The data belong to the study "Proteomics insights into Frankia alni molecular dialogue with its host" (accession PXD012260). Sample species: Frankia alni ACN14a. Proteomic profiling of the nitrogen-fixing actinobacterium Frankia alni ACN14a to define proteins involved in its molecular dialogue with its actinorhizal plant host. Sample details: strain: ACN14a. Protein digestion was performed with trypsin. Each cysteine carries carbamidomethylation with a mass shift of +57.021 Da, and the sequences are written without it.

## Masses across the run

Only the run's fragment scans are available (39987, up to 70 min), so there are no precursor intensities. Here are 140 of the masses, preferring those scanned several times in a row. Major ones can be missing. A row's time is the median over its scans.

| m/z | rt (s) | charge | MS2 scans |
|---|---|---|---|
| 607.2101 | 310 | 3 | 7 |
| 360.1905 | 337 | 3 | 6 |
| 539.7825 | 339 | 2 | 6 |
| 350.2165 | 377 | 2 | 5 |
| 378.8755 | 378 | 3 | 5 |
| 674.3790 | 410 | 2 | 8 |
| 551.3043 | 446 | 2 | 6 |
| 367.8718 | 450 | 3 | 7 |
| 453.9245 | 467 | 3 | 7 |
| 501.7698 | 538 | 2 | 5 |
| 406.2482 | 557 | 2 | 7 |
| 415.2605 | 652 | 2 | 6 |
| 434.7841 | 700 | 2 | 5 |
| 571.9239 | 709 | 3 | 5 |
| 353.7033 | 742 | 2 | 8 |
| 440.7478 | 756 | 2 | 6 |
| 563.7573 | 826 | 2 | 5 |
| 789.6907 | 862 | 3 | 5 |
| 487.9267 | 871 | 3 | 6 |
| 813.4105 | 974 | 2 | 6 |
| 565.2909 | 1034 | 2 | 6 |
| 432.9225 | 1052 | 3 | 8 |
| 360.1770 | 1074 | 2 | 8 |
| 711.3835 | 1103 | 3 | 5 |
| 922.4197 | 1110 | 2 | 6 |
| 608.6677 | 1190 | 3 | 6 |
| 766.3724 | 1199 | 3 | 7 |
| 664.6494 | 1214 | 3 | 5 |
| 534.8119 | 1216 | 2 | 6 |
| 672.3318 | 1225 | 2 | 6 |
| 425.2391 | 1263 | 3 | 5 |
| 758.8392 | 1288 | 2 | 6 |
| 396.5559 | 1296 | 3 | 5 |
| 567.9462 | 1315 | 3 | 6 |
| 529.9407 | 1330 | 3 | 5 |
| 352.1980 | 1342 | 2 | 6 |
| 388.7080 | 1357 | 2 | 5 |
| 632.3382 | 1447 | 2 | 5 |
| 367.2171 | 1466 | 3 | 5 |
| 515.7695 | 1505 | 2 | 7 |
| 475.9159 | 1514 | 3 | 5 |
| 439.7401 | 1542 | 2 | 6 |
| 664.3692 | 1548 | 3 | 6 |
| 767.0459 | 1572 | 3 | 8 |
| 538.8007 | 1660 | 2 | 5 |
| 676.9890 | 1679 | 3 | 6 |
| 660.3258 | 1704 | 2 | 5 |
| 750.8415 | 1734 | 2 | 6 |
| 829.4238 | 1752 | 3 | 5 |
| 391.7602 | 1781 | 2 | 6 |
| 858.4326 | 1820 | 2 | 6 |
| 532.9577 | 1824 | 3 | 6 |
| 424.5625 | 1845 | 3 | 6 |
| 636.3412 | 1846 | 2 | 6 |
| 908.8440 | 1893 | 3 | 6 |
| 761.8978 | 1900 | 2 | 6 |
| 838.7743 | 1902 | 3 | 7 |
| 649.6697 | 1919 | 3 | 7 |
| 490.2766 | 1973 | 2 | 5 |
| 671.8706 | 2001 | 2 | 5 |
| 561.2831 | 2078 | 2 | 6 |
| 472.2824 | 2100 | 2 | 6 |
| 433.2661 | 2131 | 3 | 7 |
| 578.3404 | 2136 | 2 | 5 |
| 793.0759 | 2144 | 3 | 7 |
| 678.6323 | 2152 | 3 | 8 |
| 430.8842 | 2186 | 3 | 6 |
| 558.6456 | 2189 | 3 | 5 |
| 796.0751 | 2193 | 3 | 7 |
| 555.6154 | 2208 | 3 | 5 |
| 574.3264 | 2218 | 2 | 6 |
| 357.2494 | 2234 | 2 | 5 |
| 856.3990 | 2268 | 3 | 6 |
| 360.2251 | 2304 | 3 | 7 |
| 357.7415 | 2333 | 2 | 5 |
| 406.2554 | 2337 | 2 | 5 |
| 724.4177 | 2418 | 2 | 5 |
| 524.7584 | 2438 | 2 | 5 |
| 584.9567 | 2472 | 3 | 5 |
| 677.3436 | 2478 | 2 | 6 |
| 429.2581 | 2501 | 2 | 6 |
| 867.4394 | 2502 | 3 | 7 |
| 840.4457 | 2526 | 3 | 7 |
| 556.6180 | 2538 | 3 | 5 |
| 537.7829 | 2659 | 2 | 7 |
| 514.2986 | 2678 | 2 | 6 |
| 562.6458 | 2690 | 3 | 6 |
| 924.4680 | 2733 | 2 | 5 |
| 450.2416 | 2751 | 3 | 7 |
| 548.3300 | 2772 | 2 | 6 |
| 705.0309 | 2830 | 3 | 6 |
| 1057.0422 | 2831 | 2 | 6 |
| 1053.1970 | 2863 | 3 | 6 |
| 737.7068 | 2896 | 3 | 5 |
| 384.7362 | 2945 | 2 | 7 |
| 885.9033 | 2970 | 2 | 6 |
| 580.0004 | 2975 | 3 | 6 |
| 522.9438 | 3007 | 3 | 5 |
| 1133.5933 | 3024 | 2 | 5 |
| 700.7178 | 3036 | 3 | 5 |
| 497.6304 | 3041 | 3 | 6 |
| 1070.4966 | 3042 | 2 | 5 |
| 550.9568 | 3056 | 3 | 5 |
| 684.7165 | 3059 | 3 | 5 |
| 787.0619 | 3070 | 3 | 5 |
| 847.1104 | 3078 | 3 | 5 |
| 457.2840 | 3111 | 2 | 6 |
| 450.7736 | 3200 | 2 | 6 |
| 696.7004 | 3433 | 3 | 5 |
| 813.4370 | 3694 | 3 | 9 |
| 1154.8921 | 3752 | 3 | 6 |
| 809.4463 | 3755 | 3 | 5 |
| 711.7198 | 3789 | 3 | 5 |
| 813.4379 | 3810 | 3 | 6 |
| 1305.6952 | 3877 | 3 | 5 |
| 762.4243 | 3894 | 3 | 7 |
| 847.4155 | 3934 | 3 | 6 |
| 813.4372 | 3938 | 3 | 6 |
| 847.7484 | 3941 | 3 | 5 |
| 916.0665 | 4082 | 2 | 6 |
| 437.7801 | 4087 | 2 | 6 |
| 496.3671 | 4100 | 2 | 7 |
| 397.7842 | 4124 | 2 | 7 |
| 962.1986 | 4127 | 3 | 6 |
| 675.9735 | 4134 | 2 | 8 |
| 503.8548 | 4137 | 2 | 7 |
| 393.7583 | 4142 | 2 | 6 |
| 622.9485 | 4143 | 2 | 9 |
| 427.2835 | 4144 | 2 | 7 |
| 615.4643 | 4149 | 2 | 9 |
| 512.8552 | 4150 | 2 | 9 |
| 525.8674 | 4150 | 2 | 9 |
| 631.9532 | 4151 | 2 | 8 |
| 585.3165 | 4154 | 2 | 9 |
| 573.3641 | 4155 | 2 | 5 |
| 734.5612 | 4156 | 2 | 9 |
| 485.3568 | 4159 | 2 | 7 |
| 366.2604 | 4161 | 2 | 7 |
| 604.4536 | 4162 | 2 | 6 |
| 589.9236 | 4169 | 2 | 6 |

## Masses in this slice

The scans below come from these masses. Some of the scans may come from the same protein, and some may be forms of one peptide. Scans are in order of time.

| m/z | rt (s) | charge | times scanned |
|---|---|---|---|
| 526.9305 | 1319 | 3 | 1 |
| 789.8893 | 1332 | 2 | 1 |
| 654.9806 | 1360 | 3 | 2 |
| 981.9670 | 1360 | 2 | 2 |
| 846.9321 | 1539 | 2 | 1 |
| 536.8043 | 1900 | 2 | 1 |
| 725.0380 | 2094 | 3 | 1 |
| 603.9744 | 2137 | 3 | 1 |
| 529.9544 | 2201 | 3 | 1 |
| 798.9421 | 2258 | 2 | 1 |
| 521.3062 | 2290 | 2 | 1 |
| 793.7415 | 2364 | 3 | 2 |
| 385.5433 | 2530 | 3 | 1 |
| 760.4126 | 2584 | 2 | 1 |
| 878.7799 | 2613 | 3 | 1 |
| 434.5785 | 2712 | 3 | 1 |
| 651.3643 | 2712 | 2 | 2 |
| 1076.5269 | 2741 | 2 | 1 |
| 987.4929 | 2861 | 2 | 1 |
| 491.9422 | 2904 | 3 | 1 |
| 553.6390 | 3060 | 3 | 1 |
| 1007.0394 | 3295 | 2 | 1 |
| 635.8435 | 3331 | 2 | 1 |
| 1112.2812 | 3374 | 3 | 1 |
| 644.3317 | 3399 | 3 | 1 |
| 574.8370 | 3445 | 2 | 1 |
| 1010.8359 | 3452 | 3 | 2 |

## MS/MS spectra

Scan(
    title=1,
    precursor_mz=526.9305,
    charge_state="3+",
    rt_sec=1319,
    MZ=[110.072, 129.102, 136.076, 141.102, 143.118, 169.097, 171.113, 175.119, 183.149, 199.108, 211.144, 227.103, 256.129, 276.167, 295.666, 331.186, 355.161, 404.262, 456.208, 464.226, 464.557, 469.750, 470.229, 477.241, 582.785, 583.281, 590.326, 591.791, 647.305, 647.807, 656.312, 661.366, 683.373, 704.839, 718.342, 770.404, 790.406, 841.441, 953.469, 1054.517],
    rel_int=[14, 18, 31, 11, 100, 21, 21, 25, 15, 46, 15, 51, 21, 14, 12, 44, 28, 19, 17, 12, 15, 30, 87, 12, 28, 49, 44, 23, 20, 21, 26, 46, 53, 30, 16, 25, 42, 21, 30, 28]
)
Peak assignments:
175.119 y1
276.167 y2
404.262 y3
590.326 y5
295.666 y5++
661.366 y6
331.186 y6++
790.406 y7
953.469 y8
477.241 y8++
1054.517 y9
591.791 y10++
656.312 y11++
704.839 y12++
470.229 y12+++
171.113 b2
582.785 y10-H2O++
583.281 y10-NH3++
647.305 y11-H2O++
143.118 a2
183.149 internal-LP-CO
199.108 internal-PE-CO
211.144 internal-LP
227.103 internal-PE
355.161 internal-PEQ
456.208 internal-PEQT
136.076 immonium Y
647.807 y11-H2O++ 13C
Possible sequences:
1. GLPEQTYEAGEKTR [very strong, 99%]

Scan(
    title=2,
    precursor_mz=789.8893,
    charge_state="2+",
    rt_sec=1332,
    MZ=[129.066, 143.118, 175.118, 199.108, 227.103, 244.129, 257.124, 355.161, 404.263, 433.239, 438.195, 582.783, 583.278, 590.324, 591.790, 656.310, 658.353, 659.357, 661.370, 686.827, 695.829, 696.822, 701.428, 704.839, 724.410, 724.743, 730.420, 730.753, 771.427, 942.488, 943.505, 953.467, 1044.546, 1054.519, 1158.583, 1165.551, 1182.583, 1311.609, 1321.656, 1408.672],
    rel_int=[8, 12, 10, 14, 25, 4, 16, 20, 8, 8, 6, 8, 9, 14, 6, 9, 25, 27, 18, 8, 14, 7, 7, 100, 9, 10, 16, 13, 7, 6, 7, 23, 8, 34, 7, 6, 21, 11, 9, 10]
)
The same neutral mass as scan 1, in a different charge state and at about the same time. Recurring here: scan 1's y3, y5, y6, y8, y9, y10++, y11++ and y12++.
Peak assignments:
175.118 y1
404.263 y3
590.324 y5
661.370 y6
953.467 y8
1054.519 y9
1182.583 y10
591.790 y10++
1311.609 y11
656.310 y11++
1408.672 y12
704.839 y12++
1165.551 y10-NH3
582.783 y10-H2O++
583.278 y10-NH3++
695.829 y12-H2O++
143.118 a2
129.066 internal-AG
199.108 internal-PE-CO
227.103 internal-PE
355.161 internal-PEQ
Possible sequences:
1. GLPEQTYEAGEKTR [very strong, 99%]

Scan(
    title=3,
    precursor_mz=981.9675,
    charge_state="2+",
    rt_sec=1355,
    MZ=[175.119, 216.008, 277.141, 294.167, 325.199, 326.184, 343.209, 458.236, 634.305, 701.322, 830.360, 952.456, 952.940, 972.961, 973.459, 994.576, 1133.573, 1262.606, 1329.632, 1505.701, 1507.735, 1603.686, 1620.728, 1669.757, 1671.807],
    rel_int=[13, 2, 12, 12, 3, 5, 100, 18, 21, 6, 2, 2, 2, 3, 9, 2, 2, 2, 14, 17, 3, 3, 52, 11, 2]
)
Peak assignments:
175.119 y1
343.209 y3
458.236 y4
701.322 y7
830.360 y8
1329.632 y13
1669.757 y16
294.167 b2
634.305 b5
1133.573 b10
1262.606 b11
1505.701 b14
1620.728 b15
325.199 y3-H2O
326.184 y3-NH3
277.141 b2-NH3
1603.686 b15-NH3
972.961 p-H2O++
973.459 p-NH3++
Possible sequences:
1. HRPQDAVLSEEGADDPAR [strong, 90%]

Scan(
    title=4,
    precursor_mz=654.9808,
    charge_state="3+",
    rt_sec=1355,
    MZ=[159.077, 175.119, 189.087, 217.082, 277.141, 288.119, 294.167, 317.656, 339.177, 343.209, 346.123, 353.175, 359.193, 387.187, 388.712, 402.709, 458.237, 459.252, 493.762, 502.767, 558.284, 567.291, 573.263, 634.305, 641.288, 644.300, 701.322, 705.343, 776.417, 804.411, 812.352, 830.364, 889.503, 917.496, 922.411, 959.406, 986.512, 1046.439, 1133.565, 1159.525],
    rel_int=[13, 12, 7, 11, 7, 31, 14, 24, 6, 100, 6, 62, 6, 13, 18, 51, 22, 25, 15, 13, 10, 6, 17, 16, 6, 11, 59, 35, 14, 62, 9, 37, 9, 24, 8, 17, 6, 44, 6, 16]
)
The same neutral mass as scan 3, in a different charge state and at about the same time. Shared peaks include scan 3's b2, b5, b10, y1, y3, y4, y7 and y8.
Peak assignments:
175.119 y1
343.209 y3
458.237 y4
573.263 y5
644.300 y6
701.322 y7
830.364 y8
959.406 y9
1046.439 y10
1159.525 y11
294.167 b2
634.305 b5
317.656 b5++
705.343 b6
353.175 b6++
804.411 b7
402.709 b7++
917.496 b8
459.252 b8++
502.767 b9++
1133.565 b10
567.291 b10++
812.352 y8-H2O
277.141 b2-NH3
986.512 b9-H2O
493.762 b9-H2O++
558.284 b10-H2O++
776.417 a7
889.503 a8
189.087 internal-SE-CO
217.082 internal-SE
346.123 internal-SEE
Possible sequences:
1. HRPQDAVLSEEGADDPAR [very strong, 99%]

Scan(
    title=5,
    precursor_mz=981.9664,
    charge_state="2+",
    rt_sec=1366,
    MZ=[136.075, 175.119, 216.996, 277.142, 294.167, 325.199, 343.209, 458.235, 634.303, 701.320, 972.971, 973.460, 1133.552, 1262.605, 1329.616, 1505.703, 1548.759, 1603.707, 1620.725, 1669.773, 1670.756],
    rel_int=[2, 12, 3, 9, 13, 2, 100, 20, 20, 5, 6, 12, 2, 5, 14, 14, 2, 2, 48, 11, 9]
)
The same precursor as scan 3 and at about the same time. The peaks in common include scan 3's b14, b15, y1, y3, y4, y7, y13 and y16.
Peak assignments:
175.119 y1
343.209 y3
458.235 y4
701.320 y7
1329.616 y13
1669.773 y16
294.167 b2
634.303 b5
1262.605 b11
1505.703 b14
1620.725 b15
325.199 y3-H2O
277.142 b2-NH3
1603.707 b15-NH3
972.971 p-H2O++
973.460 p-NH3++
Possible sequences:
1. HRPQDAVLSEEGADDPAR [strong, 90%]

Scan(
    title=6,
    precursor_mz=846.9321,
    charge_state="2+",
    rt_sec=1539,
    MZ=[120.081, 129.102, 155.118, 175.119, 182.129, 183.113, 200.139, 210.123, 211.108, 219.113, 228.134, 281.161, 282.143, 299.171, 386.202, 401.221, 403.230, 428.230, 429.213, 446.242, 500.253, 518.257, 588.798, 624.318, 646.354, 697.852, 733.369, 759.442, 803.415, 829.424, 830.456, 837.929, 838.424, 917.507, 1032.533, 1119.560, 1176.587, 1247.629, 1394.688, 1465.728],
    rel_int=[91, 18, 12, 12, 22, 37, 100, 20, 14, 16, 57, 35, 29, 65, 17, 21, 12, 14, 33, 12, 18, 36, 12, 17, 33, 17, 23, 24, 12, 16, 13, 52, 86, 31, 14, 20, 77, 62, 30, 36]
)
Peak assignments:
403.230 y3
518.257 y4
646.354 y5
759.442 y6
917.507 y8
1032.533 y9
1119.560 y10
1176.587 y11
588.798 y11++
1247.629 y12
624.318 y12++
1394.688 y13
697.852 y13++
1465.728 y14
733.369 y14++
228.134 b2
299.171 b3
446.242 b4
129.102 y1-H2O
386.202 y3-NH3
210.123 b2-H2O
211.108 b2-NH3
281.161 b3-H2O
282.143 b3-NH3
428.230 b4-H2O
429.213 b4-NH3
500.253 b5-NH3
200.139 a2
837.929 p-H2O++
838.424 p-NH3++
219.113 internal-AF
120.081 immonium F
Possible sequences:
1. QVAFAGSDSALKDQQK [very strong, 99%]

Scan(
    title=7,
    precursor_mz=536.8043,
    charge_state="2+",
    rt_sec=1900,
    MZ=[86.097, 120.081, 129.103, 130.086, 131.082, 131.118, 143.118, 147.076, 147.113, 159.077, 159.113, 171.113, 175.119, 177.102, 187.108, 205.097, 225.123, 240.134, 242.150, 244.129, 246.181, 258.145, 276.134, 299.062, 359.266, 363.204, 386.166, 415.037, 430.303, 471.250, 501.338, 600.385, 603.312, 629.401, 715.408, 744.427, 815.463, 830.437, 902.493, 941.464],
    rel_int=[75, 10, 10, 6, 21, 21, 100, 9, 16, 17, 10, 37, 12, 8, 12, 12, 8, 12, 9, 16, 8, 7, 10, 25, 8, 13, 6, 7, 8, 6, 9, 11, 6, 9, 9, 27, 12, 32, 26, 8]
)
Peak assignments:
147.113 y1
246.181 y2
359.266 y3
430.303 y4
501.338 y5
629.401 y6
744.427 y7
815.463 y8
902.493 y9
171.113 b2
258.145 b3
129.103 y1-H2O
130.086 y1-NH3
240.134 b3-H2O
143.118 a2
131.082 internal-SA-CO
159.077 internal-SA
386.166 internal-ADQA
86.097 immonium L/I
Possible sequences:
1. GLSADQAALVK [very strong, 99%]

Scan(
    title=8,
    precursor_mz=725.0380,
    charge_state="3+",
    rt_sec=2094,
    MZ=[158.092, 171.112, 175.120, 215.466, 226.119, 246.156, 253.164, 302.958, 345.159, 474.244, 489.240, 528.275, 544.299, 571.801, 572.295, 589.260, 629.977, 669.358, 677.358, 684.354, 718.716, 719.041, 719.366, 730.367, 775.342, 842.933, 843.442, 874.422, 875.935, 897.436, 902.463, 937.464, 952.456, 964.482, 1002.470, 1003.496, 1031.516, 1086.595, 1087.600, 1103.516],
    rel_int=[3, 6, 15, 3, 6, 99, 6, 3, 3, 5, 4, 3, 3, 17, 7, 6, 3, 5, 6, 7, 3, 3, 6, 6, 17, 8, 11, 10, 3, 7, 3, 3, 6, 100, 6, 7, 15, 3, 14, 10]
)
Peak assignments:
175.120 y1
246.156 y2
489.240 y5
571.801 y11++
952.456 y18++
528.275 b4
684.354 b6
902.463 b8
1031.516 b9
842.933 b15++
964.482 b18++
158.092 y1-NH3
253.164 b2-NH3
719.041 p-H2O+++
719.366 p-NH3+++
843.442 b15++ 13C
Possible sequences:
1. IREEVGFAEPATLRDAGDAR [strong, 90%]

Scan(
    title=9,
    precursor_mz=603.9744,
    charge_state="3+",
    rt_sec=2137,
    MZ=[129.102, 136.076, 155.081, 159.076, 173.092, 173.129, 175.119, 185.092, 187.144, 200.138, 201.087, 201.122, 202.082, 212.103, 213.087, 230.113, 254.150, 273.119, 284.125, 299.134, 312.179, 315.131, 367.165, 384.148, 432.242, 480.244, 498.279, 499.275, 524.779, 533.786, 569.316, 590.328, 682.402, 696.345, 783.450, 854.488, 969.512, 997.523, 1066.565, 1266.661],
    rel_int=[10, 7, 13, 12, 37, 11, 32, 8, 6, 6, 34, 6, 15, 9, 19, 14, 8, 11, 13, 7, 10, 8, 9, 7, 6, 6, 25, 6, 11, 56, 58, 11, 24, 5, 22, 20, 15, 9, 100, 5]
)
Peak assignments:
175.119 y1
312.179 y2
498.279 y4
569.316 y5
682.402 y6
783.450 y7
854.488 y8
969.512 y9
1066.565 y10
533.786 y10++
590.328 y11++
201.087 b2
315.131 b3
524.779 y10-H2O++
384.148 b4-H2O
173.092 a2
159.076 internal-SA
173.129 internal-SL-CO
185.092 internal-PD-CO
201.122 internal-SL
202.082 internal-NS
212.103 internal-SAA-H2O
213.087 internal-PD
230.113 internal-SAA
273.119 internal-NSA
284.125 internal-PDA
Possible sequences:
1. AENSAASLPDATIASVHR [very strong, 99%]

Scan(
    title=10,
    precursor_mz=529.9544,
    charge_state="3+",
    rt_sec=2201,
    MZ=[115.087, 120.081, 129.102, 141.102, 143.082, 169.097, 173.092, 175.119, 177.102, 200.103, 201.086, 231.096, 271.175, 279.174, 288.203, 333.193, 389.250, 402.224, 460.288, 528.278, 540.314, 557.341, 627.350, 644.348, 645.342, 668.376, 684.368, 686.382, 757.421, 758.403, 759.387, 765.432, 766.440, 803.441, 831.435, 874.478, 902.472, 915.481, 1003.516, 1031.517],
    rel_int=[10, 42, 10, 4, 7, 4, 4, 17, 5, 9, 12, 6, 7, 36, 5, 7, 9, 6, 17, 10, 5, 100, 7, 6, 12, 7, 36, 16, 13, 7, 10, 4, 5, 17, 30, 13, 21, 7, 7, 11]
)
Against scan 8, the neutral mass is about 585.25 Da lighter. The peaks in common include scan 8's b4, b6, b8, b9 and y1. Moved by the same mass, divided by the ion's charge: scan 8's y11++ to 279.174 (y5++ here).
Peak assignments:
175.119 y1
288.203 y2
389.250 y3
460.288 y4
557.341 y5
279.174 y5++
686.382 y6
757.421 y7
528.278 b4
627.350 b5
684.368 b6
831.435 b7
902.472 b8
1031.517 b9
271.175 y2-NH3
540.314 y5-NH3
668.376 y6-H2O
803.441 a7
874.478 a8
1003.516 a9
141.102 internal-PA-CO
169.097 internal-PA
173.092 internal-AT
201.086 internal-AE
120.081 immonium F
Possible sequences:
1. IREEVGFAEPATLR [very strong, 99%]

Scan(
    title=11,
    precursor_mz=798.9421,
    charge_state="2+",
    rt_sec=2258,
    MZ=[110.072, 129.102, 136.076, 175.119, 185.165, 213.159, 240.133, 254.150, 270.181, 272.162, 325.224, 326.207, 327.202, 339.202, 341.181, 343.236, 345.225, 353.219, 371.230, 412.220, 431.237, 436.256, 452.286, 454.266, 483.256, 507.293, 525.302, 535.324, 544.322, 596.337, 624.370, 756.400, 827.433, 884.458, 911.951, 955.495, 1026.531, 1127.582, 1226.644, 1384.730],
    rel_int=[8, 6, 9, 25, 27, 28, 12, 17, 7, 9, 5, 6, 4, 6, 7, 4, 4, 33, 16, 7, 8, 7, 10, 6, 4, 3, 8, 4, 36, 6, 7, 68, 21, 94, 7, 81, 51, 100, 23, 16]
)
Peak assignments:
175.119 y1
345.225 y3
544.322 y5
756.400 y7
827.433 y8
884.458 y9
955.495 y10
1026.531 y11
1127.582 y12
1226.644 y13
1384.730 y15
213.159 b2
270.181 b3
371.230 b4
353.219 b4-H2O
452.286 b5-H2O
624.370 b7-H2O
185.165 a2
343.236 a4
254.150 internal-LGT-H2O
272.162 internal-LGT
Possible sequences:
1. VLGTVTAAGAPDQAGLR [very strong, 99%]

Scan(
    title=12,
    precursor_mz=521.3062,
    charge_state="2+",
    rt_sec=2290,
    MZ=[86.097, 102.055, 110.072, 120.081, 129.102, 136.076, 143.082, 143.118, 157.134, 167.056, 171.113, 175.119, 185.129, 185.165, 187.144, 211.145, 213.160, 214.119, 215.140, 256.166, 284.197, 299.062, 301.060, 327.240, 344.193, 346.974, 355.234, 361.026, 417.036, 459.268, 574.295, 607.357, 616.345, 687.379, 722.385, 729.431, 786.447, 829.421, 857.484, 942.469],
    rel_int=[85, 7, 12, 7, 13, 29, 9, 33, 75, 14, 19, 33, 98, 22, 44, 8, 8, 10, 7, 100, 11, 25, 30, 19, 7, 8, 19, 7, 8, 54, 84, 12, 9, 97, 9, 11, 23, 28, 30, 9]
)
Peak assignments:
175.119 y1
459.268 y5
574.295 y6
687.379 y7
344.193 y7++
786.447 y8
857.484 y9
185.129 b2
256.166 b3
355.234 b4
157.134 a2
327.240 a4
143.118 internal-AV-CO
171.113 internal-AV
185.165 internal-VL-CO
213.160 internal-VL
284.197 internal-LAV
86.097 immonium L/I
Possible sequences:
1. ALAVLDGGAVR [very strong, 99%]

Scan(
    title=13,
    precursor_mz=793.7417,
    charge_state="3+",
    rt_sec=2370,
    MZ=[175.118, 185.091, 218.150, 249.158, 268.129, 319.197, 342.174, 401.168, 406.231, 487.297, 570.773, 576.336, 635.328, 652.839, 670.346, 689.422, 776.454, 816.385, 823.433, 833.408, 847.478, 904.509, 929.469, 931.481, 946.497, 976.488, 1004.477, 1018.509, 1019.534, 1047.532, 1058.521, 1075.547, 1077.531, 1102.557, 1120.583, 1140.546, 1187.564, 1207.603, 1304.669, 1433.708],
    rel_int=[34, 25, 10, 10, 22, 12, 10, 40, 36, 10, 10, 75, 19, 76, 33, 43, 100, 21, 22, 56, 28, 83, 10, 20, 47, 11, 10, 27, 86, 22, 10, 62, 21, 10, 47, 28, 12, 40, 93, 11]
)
Peak assignments:
218.150 y2
319.197 y3
406.231 y4
576.336 y6
689.422 y7
776.454 y8
847.478 y9
904.509 y10
1019.534 y11
1120.583 y12
1207.603 y13
1304.669 y14
652.839 y14++
1433.708 y15
670.346 b7
833.408 b8
946.497 b9
1075.547 b10
1102.557 y12-H2O
816.385 b8-NH3
929.469 b9-NH3
1058.521 b10-NH3
185.091 internal-PS
401.168 internal-PSTD
Possible sequences:
1. VKNAAGEYIEPSTDGASLGLSTAK [very strong, 99%]

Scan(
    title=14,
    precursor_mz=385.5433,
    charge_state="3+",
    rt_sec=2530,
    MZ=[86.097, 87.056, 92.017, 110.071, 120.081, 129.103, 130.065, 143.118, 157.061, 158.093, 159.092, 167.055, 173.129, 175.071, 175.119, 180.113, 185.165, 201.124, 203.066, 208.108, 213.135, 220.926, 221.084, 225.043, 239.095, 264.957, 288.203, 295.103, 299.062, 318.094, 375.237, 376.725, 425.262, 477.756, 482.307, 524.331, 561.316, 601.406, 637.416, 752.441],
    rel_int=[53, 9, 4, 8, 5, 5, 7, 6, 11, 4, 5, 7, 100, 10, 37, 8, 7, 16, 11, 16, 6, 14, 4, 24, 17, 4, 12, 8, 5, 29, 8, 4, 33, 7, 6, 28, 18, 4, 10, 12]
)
Peak assignments:
175.119 y1
288.203 y2
425.262 y3
213.135 y3++
524.331 y4
637.416 y5
752.441 y6
376.725 y6++
477.756 y8++
201.124 b2
158.093 y1-NH3
173.129 a2
175.071 internal-SD-CO
203.066 internal-SD
318.094 internal-SDD
86.097 immonium L/I
110.071 immonium H
Possible sequences:
1. SLSDDLVHLR [very strong, 99%]

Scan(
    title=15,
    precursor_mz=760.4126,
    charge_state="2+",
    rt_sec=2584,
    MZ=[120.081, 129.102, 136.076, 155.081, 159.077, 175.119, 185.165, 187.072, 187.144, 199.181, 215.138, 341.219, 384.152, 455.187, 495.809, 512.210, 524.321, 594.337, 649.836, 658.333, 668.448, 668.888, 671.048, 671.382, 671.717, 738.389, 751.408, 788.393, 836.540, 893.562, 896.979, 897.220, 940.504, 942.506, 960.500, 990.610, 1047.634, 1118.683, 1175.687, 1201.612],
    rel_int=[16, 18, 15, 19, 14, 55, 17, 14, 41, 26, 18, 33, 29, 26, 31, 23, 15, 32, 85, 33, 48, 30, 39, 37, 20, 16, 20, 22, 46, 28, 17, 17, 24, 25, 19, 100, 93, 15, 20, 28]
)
Peak assignments:
175.119 y1
668.448 y6
836.540 y8
893.562 y9
990.610 y10
495.809 y10++
1047.634 y11
524.321 y11++
1118.683 y12
1175.687 y13
159.077 b2
384.152 b5-H2O
455.187 b6-H2O
512.210 b7-H2O
751.408 p-H2O++
155.081 internal-GP
187.072 internal-GE
Possible sequences:
1. GTGEGAGPGPAPAVLLR [very strong, 99%]

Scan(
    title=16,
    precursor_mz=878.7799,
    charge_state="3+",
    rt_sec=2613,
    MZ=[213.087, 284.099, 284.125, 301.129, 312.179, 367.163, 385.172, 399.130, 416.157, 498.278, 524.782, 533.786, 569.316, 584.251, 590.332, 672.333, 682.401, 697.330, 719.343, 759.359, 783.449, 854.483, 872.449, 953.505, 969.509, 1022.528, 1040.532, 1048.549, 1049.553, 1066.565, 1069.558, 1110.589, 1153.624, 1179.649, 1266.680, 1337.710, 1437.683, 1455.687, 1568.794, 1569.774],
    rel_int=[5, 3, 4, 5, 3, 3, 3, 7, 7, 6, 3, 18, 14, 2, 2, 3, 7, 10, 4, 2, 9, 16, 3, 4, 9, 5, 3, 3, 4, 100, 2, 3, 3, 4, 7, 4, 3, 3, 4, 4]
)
Compared with scan 9, this peptide measures about 824.42 Da heavier. Recurring here: that scan's y5, y6, y7, y8, y9, y10, y10++ and y11++.
Peak assignments:
312.179 y2
498.278 y4
569.316 y5
682.401 y6
783.449 y7
854.483 y8
969.509 y9
1066.565 y10
533.786 y10++
1179.649 y11
590.332 y11++
1266.680 y12
1337.710 y13
301.129 b2
416.157 b3
584.251 b5
697.330 b6
1455.687 b14
1048.549 y10-H2O
524.782 y10-H2O++
284.099 b2-NH3
399.130 b3-NH3
1437.683 b14-H2O
719.343 b14-H2O++
213.087 internal-DP
284.125 internal-DPA
385.172 internal-PDAT
1049.553 y10-H2O 13C
Possible sequences:
1. WNDPAIKAENSAASLPDATIASVHR [very strong, 99%]

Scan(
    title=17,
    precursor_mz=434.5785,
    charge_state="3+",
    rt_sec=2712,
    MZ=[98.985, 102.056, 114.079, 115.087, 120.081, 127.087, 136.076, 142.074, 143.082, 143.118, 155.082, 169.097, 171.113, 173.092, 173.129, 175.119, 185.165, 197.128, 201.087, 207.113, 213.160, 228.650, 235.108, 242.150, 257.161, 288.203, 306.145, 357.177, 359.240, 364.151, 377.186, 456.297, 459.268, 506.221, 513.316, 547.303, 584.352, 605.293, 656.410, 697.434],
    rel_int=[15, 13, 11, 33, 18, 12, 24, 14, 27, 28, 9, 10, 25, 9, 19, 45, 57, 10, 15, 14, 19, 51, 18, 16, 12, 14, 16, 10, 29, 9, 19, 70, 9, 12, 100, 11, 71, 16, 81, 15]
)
Peak assignments:
175.119 y1
288.203 y2
359.240 y3
456.297 y4
228.650 y4++
513.316 y5
257.161 y5++
584.352 y6
697.434 y7
171.113 b2
242.150 b3
605.293 b6
143.118 a2
115.087 internal-AA-CO
127.087 internal-GP-CO
143.082 internal-AA
155.082 internal-GP
169.097 internal-PA
173.092 internal-AE-CO
201.087 internal-AE
207.113 internal-AY-CO
235.108 internal-AY
306.145 internal-AAY
364.151 internal-YAE
102.056 immonium E
136.076 immonium Y
Possible sequences:
1. VAAYAELAGPALR [very strong, 99%]

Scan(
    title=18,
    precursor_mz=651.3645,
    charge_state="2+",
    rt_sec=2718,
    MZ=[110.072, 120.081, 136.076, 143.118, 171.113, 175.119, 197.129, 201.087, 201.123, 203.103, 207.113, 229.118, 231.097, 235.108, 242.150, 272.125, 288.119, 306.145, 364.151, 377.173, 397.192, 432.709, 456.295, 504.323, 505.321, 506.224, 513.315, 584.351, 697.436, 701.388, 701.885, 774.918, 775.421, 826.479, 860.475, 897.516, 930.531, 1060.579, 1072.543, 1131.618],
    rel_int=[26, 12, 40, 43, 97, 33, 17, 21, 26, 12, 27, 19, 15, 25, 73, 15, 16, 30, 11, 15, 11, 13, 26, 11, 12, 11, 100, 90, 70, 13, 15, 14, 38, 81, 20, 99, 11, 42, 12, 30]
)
Same neutral mass as scan 17, in a different charge state and at about the same time. The peaks in common include that scan's b2, b3, y1, y4, y5, y6 and y7.
Peak assignments:
175.119 y1
456.295 y4
513.315 y5
584.351 y6
697.436 y7
826.479 y8
897.516 y9
1060.579 y10
1131.618 y11
171.113 b2
242.150 b3
143.118 a2
201.087 internal-AE
207.113 internal-AY-CO
235.108 internal-AY
306.145 internal-AAY
364.151 internal-YAE
136.076 immonium Y
Possible sequences:
1. VAAYAELAGPALR [very strong, 99%]

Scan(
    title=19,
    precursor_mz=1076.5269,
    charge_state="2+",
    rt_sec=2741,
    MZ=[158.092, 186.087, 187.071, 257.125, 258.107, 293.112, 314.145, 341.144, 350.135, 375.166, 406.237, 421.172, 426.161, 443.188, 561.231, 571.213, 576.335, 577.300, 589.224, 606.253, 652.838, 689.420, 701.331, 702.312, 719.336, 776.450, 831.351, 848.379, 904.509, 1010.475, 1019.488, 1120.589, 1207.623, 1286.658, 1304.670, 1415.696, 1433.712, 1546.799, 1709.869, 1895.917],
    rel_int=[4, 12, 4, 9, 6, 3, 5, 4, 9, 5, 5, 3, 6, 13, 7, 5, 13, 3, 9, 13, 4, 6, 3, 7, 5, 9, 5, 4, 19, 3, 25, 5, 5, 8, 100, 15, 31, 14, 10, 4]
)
Relative to scan 13, this peptide measures about 227.16 Da lighter. Recurring here: scan 13's y7, y8, y10, y12, y13, y14, y14++ and y15. Moved by the same mass: scan 13's b7 to 443.188 (b5 here), b8 to 606.253 (b6 here), b9 to 719.336 (b7 here), b10 to 848.379 (b8 here).
Peak assignments:
576.335 y6
689.420 y7
776.450 y8
904.509 y10
1120.589 y12
1207.623 y13
1304.670 y14
652.838 y14++
1433.712 y15
1546.799 y16
1709.869 y17
1895.917 y19
186.087 b2
257.125 b3
314.145 b4
443.188 b5
606.253 b6
719.336 b7
848.379 b8
1286.658 y14-H2O
1415.696 y15-H2O
426.161 b5-NH3
589.224 b6-NH3
701.331 b7-H2O
702.312 b7-NH3
831.351 b8-NH3
158.092 a2
187.071 internal-GE
258.107 internal-AGE
293.112 internal-EY
350.135 internal-GEY
421.172 internal-AGEY
Possible sequences:
1. NAAGEYIEPSTDGASLGLSTAK [very strong, 99%]

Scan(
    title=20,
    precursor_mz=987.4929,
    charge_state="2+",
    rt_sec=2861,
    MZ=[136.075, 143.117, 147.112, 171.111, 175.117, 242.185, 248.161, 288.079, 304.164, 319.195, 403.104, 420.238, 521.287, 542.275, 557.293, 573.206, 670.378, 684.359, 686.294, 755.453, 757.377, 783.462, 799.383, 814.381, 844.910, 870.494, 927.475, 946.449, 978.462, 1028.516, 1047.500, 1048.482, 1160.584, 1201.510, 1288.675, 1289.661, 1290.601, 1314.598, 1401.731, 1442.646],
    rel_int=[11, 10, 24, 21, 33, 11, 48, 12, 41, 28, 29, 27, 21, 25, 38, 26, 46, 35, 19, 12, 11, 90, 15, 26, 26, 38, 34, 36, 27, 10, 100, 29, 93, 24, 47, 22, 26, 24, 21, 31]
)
Peak assignments:
147.112 y1
248.161 y2
319.195 y3
420.238 y4
521.287 y5
684.359 y6
799.383 y7
946.449 y8
1047.500 y9
1160.584 y10
1288.675 y11
1401.731 y12
844.910 y15++
171.111 b2
573.206 b6
686.294 b7
814.381 b8
927.475 b9
1028.516 b10
1290.601 b12
143.117 a2
978.462 p-H2O++
242.185 internal-LK
288.079 internal-DGD
403.104 internal-DGDD
136.075 immonium Y
Possible sequences:
1. VADGDDLKLTFDYTTATK [very strong, 99%]

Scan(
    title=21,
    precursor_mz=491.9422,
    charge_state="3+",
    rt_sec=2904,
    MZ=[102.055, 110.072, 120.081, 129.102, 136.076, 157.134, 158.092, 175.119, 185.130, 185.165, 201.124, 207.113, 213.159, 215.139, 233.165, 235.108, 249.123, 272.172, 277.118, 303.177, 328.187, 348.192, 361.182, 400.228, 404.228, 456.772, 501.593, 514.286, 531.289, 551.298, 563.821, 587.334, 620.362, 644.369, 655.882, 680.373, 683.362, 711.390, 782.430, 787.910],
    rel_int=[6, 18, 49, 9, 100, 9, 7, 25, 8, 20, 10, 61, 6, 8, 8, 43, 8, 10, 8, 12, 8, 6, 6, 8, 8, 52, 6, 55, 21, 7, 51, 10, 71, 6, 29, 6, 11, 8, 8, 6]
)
Peak assignments:
175.119 y1
272.172 y2
400.228 y7++
456.772 y8++
514.286 y9++
563.821 y10++
620.362 y11++
655.882 y12++
235.108 b2
348.192 b3
158.092 y1-NH3
711.390 y6-NH3
782.430 y7-NH3
207.113 a2
157.134 internal-AL-CO
185.130 internal-AL
185.165 internal-LV-CO
213.159 internal-LV
328.187 internal-LVD
136.076 immonium Y
Possible sequences:
1. YALVDLANSVRPR [very strong, 99%]

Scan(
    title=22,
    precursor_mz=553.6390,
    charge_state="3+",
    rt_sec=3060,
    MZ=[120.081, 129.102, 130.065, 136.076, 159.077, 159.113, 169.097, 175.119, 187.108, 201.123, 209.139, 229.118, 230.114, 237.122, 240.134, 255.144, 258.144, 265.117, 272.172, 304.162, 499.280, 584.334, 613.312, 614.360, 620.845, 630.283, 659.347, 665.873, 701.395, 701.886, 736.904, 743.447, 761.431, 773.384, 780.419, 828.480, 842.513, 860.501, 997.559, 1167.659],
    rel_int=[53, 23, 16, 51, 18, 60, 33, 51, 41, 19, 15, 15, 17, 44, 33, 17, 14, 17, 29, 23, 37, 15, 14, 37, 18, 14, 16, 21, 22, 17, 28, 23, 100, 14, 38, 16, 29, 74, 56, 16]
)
Peak assignments:
175.119 y1
272.172 y2
614.360 y6
761.431 y7
860.501 y8
997.559 y9
499.280 y9++
1167.659 y11
584.334 y11++
665.873 y12++
701.395 y13++
736.904 y14++
780.419 y15++
187.108 b2
258.144 b3
255.144 y2-NH3
169.097 b2-H2O
240.134 b3-H2O
159.113 a2
159.077 internal-SA
230.114 internal-SAA
120.081 immonium F
136.076 immonium Y
Possible sequences:
1. VSAAYGLHVFSAALPR [very strong, 99%]

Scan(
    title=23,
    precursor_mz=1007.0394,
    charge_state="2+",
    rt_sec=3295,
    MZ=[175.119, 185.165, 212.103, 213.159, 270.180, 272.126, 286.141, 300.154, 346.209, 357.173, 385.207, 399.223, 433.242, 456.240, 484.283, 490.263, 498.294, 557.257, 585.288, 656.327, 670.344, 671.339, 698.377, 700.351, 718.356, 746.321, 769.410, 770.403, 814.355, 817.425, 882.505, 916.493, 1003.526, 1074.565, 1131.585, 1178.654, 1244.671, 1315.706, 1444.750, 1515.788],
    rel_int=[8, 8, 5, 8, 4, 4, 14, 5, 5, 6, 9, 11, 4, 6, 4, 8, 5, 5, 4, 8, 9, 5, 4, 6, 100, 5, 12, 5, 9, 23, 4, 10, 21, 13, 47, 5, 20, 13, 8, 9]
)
Peak assignments:
346.209 y4
433.242 y5
490.263 y6
718.356 y8
817.425 y9
916.493 y10
1003.526 y11
1074.565 y12
1131.585 y13
1244.671 y14
1315.706 y15
1444.750 y16
1515.788 y17
213.159 b2
270.180 b3
399.223 b4
498.294 b5
698.377 b7
769.410 b8
700.351 y8-H2O
1178.654 b13-H2O
185.165 a2
272.126 internal-AEA
286.141 internal-VGE
300.154 internal-EVA
385.207 internal-VGEV
Possible sequences:
1. IVGEVAEALGASVVPMGSAGAK [very strong, 99%]

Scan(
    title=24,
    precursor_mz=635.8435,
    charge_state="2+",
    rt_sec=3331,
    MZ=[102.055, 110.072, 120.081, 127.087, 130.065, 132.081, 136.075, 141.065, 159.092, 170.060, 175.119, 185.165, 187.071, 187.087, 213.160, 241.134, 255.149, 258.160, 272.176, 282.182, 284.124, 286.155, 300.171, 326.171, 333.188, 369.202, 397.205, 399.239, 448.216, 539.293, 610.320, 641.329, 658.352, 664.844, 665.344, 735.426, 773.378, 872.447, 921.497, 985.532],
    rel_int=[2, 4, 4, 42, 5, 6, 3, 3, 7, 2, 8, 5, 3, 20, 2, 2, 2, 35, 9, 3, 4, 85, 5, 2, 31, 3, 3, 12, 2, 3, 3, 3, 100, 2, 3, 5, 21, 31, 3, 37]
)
Peak assignments:
175.119 y1
333.188 y3
448.216 y4
658.352 y6
773.378 y7
872.447 y8
985.532 y9
286.155 b2
399.239 b3
641.329 y6-NH3
258.160 a2
185.165 internal-IV-CO
213.160 internal-IV
272.176 internal-WI-CO
300.171 internal-WI
326.171 internal-DPL
159.092 immonium W
Possible sequences:
1. VWIVDPLDGTR [very strong, 99%]

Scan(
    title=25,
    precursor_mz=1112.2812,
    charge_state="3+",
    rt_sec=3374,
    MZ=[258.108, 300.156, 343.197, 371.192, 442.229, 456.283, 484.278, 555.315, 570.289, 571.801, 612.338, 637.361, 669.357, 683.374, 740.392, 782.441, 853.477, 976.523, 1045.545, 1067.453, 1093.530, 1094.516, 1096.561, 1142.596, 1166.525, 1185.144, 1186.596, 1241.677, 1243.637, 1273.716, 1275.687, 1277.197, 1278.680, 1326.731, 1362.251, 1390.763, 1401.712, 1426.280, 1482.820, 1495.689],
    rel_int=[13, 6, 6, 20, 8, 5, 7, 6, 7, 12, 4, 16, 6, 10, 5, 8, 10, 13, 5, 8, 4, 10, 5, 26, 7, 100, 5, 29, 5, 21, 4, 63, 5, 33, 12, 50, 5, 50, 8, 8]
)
Peak assignments:
1273.716 y14
637.361 y14++
1185.144 y26++
1241.677 y27++
1277.197 y28++
1326.731 y29++
1362.251 y30++
1390.763 y31++
1426.280 y32++
1482.820 y33++
258.108 b3
371.192 b4
484.278 b5
555.315 b6
612.338 b7
683.374 b8
782.441 b9
853.477 b10
343.197 a4
456.283 a5
300.156 internal-GEL
Possible sequences:
1. AGELIAGAVALPALNVTLSAGGDAPAAARPAAAGPPR [strong, 90%]

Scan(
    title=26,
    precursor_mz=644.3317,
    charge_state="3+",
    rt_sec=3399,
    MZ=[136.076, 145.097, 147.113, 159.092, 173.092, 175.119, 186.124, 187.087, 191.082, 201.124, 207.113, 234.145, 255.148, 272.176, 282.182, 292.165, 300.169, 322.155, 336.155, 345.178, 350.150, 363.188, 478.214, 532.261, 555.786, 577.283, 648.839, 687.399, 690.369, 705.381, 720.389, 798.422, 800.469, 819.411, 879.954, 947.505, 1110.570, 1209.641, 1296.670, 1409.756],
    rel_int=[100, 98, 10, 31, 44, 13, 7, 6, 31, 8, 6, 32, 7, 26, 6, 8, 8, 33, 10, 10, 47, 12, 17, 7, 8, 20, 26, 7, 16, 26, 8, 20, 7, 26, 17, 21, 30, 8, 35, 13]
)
Peak assignments:
147.113 y1
234.145 y2
363.188 y3
478.214 y4
577.283 y5
690.369 y6
819.411 y7
947.505 y8
1110.570 y9
555.786 y9++
1209.641 y10
1296.670 y11
648.839 y11++
1409.756 y12
705.381 y12++
798.422 y13++
879.954 y14++
173.092 b2
336.155 b3
345.178 y3-H2O
145.097 a2
201.124 internal-IS
272.176 internal-WI-CO
292.165 internal-YK
300.169 internal-WI
322.155 internal-YW-CO
350.150 internal-YW
136.076 immonium Y
159.092 immonium W
Possible sequences:
1. TAYWISVYKEIVDESK [very strong, 99%]

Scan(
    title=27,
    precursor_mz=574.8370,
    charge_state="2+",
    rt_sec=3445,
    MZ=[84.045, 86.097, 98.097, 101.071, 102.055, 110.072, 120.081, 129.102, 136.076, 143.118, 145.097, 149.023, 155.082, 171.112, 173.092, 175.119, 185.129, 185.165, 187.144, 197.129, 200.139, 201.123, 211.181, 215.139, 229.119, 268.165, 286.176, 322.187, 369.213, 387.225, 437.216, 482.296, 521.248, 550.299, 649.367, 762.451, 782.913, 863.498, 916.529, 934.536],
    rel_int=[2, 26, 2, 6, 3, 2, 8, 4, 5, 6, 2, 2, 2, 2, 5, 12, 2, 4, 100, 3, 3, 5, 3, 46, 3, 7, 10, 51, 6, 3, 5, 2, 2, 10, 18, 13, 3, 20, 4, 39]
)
Peak assignments:
175.119 y1
322.187 y2
437.216 y3
550.299 y4
649.367 y5
762.451 y6
863.498 y7
934.536 y8
215.139 b2
286.176 b3
387.225 b4
916.529 y8-H2O
197.129 b2-H2O
268.165 b3-H2O
369.213 b4-H2O
482.296 b5-H2O
187.144 a2
145.097 internal-AT-CO
155.082 internal-AT-H2O
173.092 internal-AT
185.129 internal-LA
201.123 internal-LD-CO
229.119 internal-LD
86.097 immonium L/I
120.081 immonium F
Possible sequences:
1. TLATLVLDFR [very strong, 99%]

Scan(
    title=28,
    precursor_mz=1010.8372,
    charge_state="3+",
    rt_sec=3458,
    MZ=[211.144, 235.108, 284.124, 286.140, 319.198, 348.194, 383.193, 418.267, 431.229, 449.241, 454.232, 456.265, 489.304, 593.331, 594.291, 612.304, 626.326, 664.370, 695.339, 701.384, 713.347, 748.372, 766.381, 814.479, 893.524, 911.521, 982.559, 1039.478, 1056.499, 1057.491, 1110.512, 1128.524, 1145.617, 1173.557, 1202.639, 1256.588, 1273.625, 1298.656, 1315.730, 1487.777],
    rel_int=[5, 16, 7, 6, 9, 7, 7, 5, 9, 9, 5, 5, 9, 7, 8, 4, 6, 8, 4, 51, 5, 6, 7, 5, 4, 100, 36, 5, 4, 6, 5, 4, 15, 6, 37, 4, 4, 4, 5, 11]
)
Peak assignments:
319.198 y3
418.267 y4
489.304 y5
701.384 y7
911.521 y9
456.265 y9++
982.559 y10
1145.617 y11
1202.639 y12
1315.730 y13
1487.777 y15
235.108 b2
348.194 b3
449.241 b4
612.304 b5
713.347 b6
1057.491 b10
1128.524 b11
1256.588 b12
431.229 b4-H2O
594.291 b5-H2O
695.339 b6-H2O
766.381 b7-H2O
1039.478 b10-H2O
1110.512 b11-H2O
211.144 internal-PL
284.124 internal-PDA
286.140 internal-IGD
383.193 internal-PDAV
454.232 internal-PDAVA
593.331 internal-PLPDAV
Possible sequences:
1. SFLTYTASDAAQSSIGDLGYAPLPDAVATK [very strong, 99%]

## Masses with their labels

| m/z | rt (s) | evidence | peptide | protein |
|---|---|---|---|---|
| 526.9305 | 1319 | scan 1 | GLPEQTYEAGEKTR | DUF1330 domain-containing protein (Q0RQX9) |
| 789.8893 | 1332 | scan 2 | GLPEQTYEAGEKTR | DUF1330 domain-containing protein (Q0RQX9) |
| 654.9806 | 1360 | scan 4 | HRPQDAVLSEEGADDPAR | CysQ protein homolog (Q0RNY0) |
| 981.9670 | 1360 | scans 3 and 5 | HRPQDAVLSEEGADDPAR | CysQ protein homolog (Q0RNY0) |
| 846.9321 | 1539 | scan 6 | QVAFAGSDSALKDQQK | pstS |
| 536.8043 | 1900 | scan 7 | GLSADQAALVK | pstS |
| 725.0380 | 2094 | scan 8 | IREEVGFAEPATLRDAGDAR | CysQ protein homolog (Q0RNY0) |
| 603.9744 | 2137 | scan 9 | AENSAASLPDATIASVHR | pstS |
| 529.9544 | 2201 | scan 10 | IREEVGFAEPATLR | CysQ protein homolog (Q0RNY0) |
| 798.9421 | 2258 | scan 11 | VLGTVTAAGAPDQAGLR | non-specific serine/threonine protein kinase (Q0RIX7) |
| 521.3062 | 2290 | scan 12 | ALAVLDGGAVR | DUF1330 domain-containing protein (Q0RQX9) |
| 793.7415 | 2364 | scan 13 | VKNAAGEYIEPSTDGASLGLSTAK | pstS |
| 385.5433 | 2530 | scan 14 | SLSDDLVHLR | Metal-dependent amidase/aminoacylase/carboxypeptidase (Q0RGC7) |
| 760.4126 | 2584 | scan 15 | GTGEGAGPGPAPAVLLR | Metal-dependent amidase/aminoacylase/carboxypeptidase (Q0RGC7) |
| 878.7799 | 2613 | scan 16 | WNDPAIKAENSAASLPDATIASVHR | pstS |
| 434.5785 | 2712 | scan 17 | VAAYAELAGPALR | DUF1330 domain-containing protein (Q0RQX9) |
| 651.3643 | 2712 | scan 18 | VAAYAELAGPALR | DUF1330 domain-containing protein (Q0RQX9) |
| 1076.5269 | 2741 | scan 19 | NAAGEYIEPSTDGASLGLSTAK | pstS |
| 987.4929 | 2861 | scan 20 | VADGDDLKLTFDYTTATK | pstS |
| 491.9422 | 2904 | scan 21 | YALVDLANSVRPR | non-specific serine/threonine protein kinase (Q0RIX7) |
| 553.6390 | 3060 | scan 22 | VSAAYGLHVFSAALPR | Metal-dependent amidase/aminoacylase/carboxypeptidase (Q0RGC7) |
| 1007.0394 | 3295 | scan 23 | IVGEVAEALGASVVPMGSAGAK | CysQ protein homolog (Q0RNY0) |
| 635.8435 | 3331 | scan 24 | VWIVDPLDGTR | CysQ protein homolog (Q0RNY0) |
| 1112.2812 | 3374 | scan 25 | AGELIAGAVALPALNVTLSAGGDAPAAARPAAAGPPR | CysQ protein homolog (Q0RNY0) |
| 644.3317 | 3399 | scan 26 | TAYWISVYKEIVDESK | DUF1330 domain-containing protein (Q0RQX9) |
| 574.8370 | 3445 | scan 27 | TLATLVLDFR | non-specific serine/threonine protein kinase (Q0RIX7) |
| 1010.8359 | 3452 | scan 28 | SFLTYTASDAAQSSIGDLGYAPLPDAVATK | pstS |

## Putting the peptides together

- Scans 1, 2, 12, 17, 18 and 26: 4 peptides of DUF1330 domain-containing protein (FRAAL1385, Q0RQX9). These scans cover residues 2-30, 40-53 and 77-87 of its 95 residues.
- Scans 3, 4, 5, 8, 10, 23, 24 and 25: 6 peptides of CysQ protein homolog (FRAAL2107, Q0RNY0). These scans cover residues 47-66, 78-95, 101-111, 130-166 and 177-198 of its 277 residues.
- Scans 6, 7, 9, 13, 16, 19, 20 and 28: 8 peptides of Phosphate-binding protein (pstS, Q0RBM6). These scans cover residues 85-100, 152-176, 249-290 and 307-347 of its 356 residues.
- Scans 11, 21 and 27: 3 peptides of non-specific serine/threonine protein kinase (FRAAL3895, Q0RIX7). These scans cover residues 365-374, 654-670 and 746-758 of its 761 residues.
- Scans 14, 15 and 22: 3 peptides of Metal-dependent amidase/aminoacylase/carboxypeptidase (FRAAL4820, Q0RGC7). These scans cover residues 7-16, 62-78 and 162-177 of its 413 residues.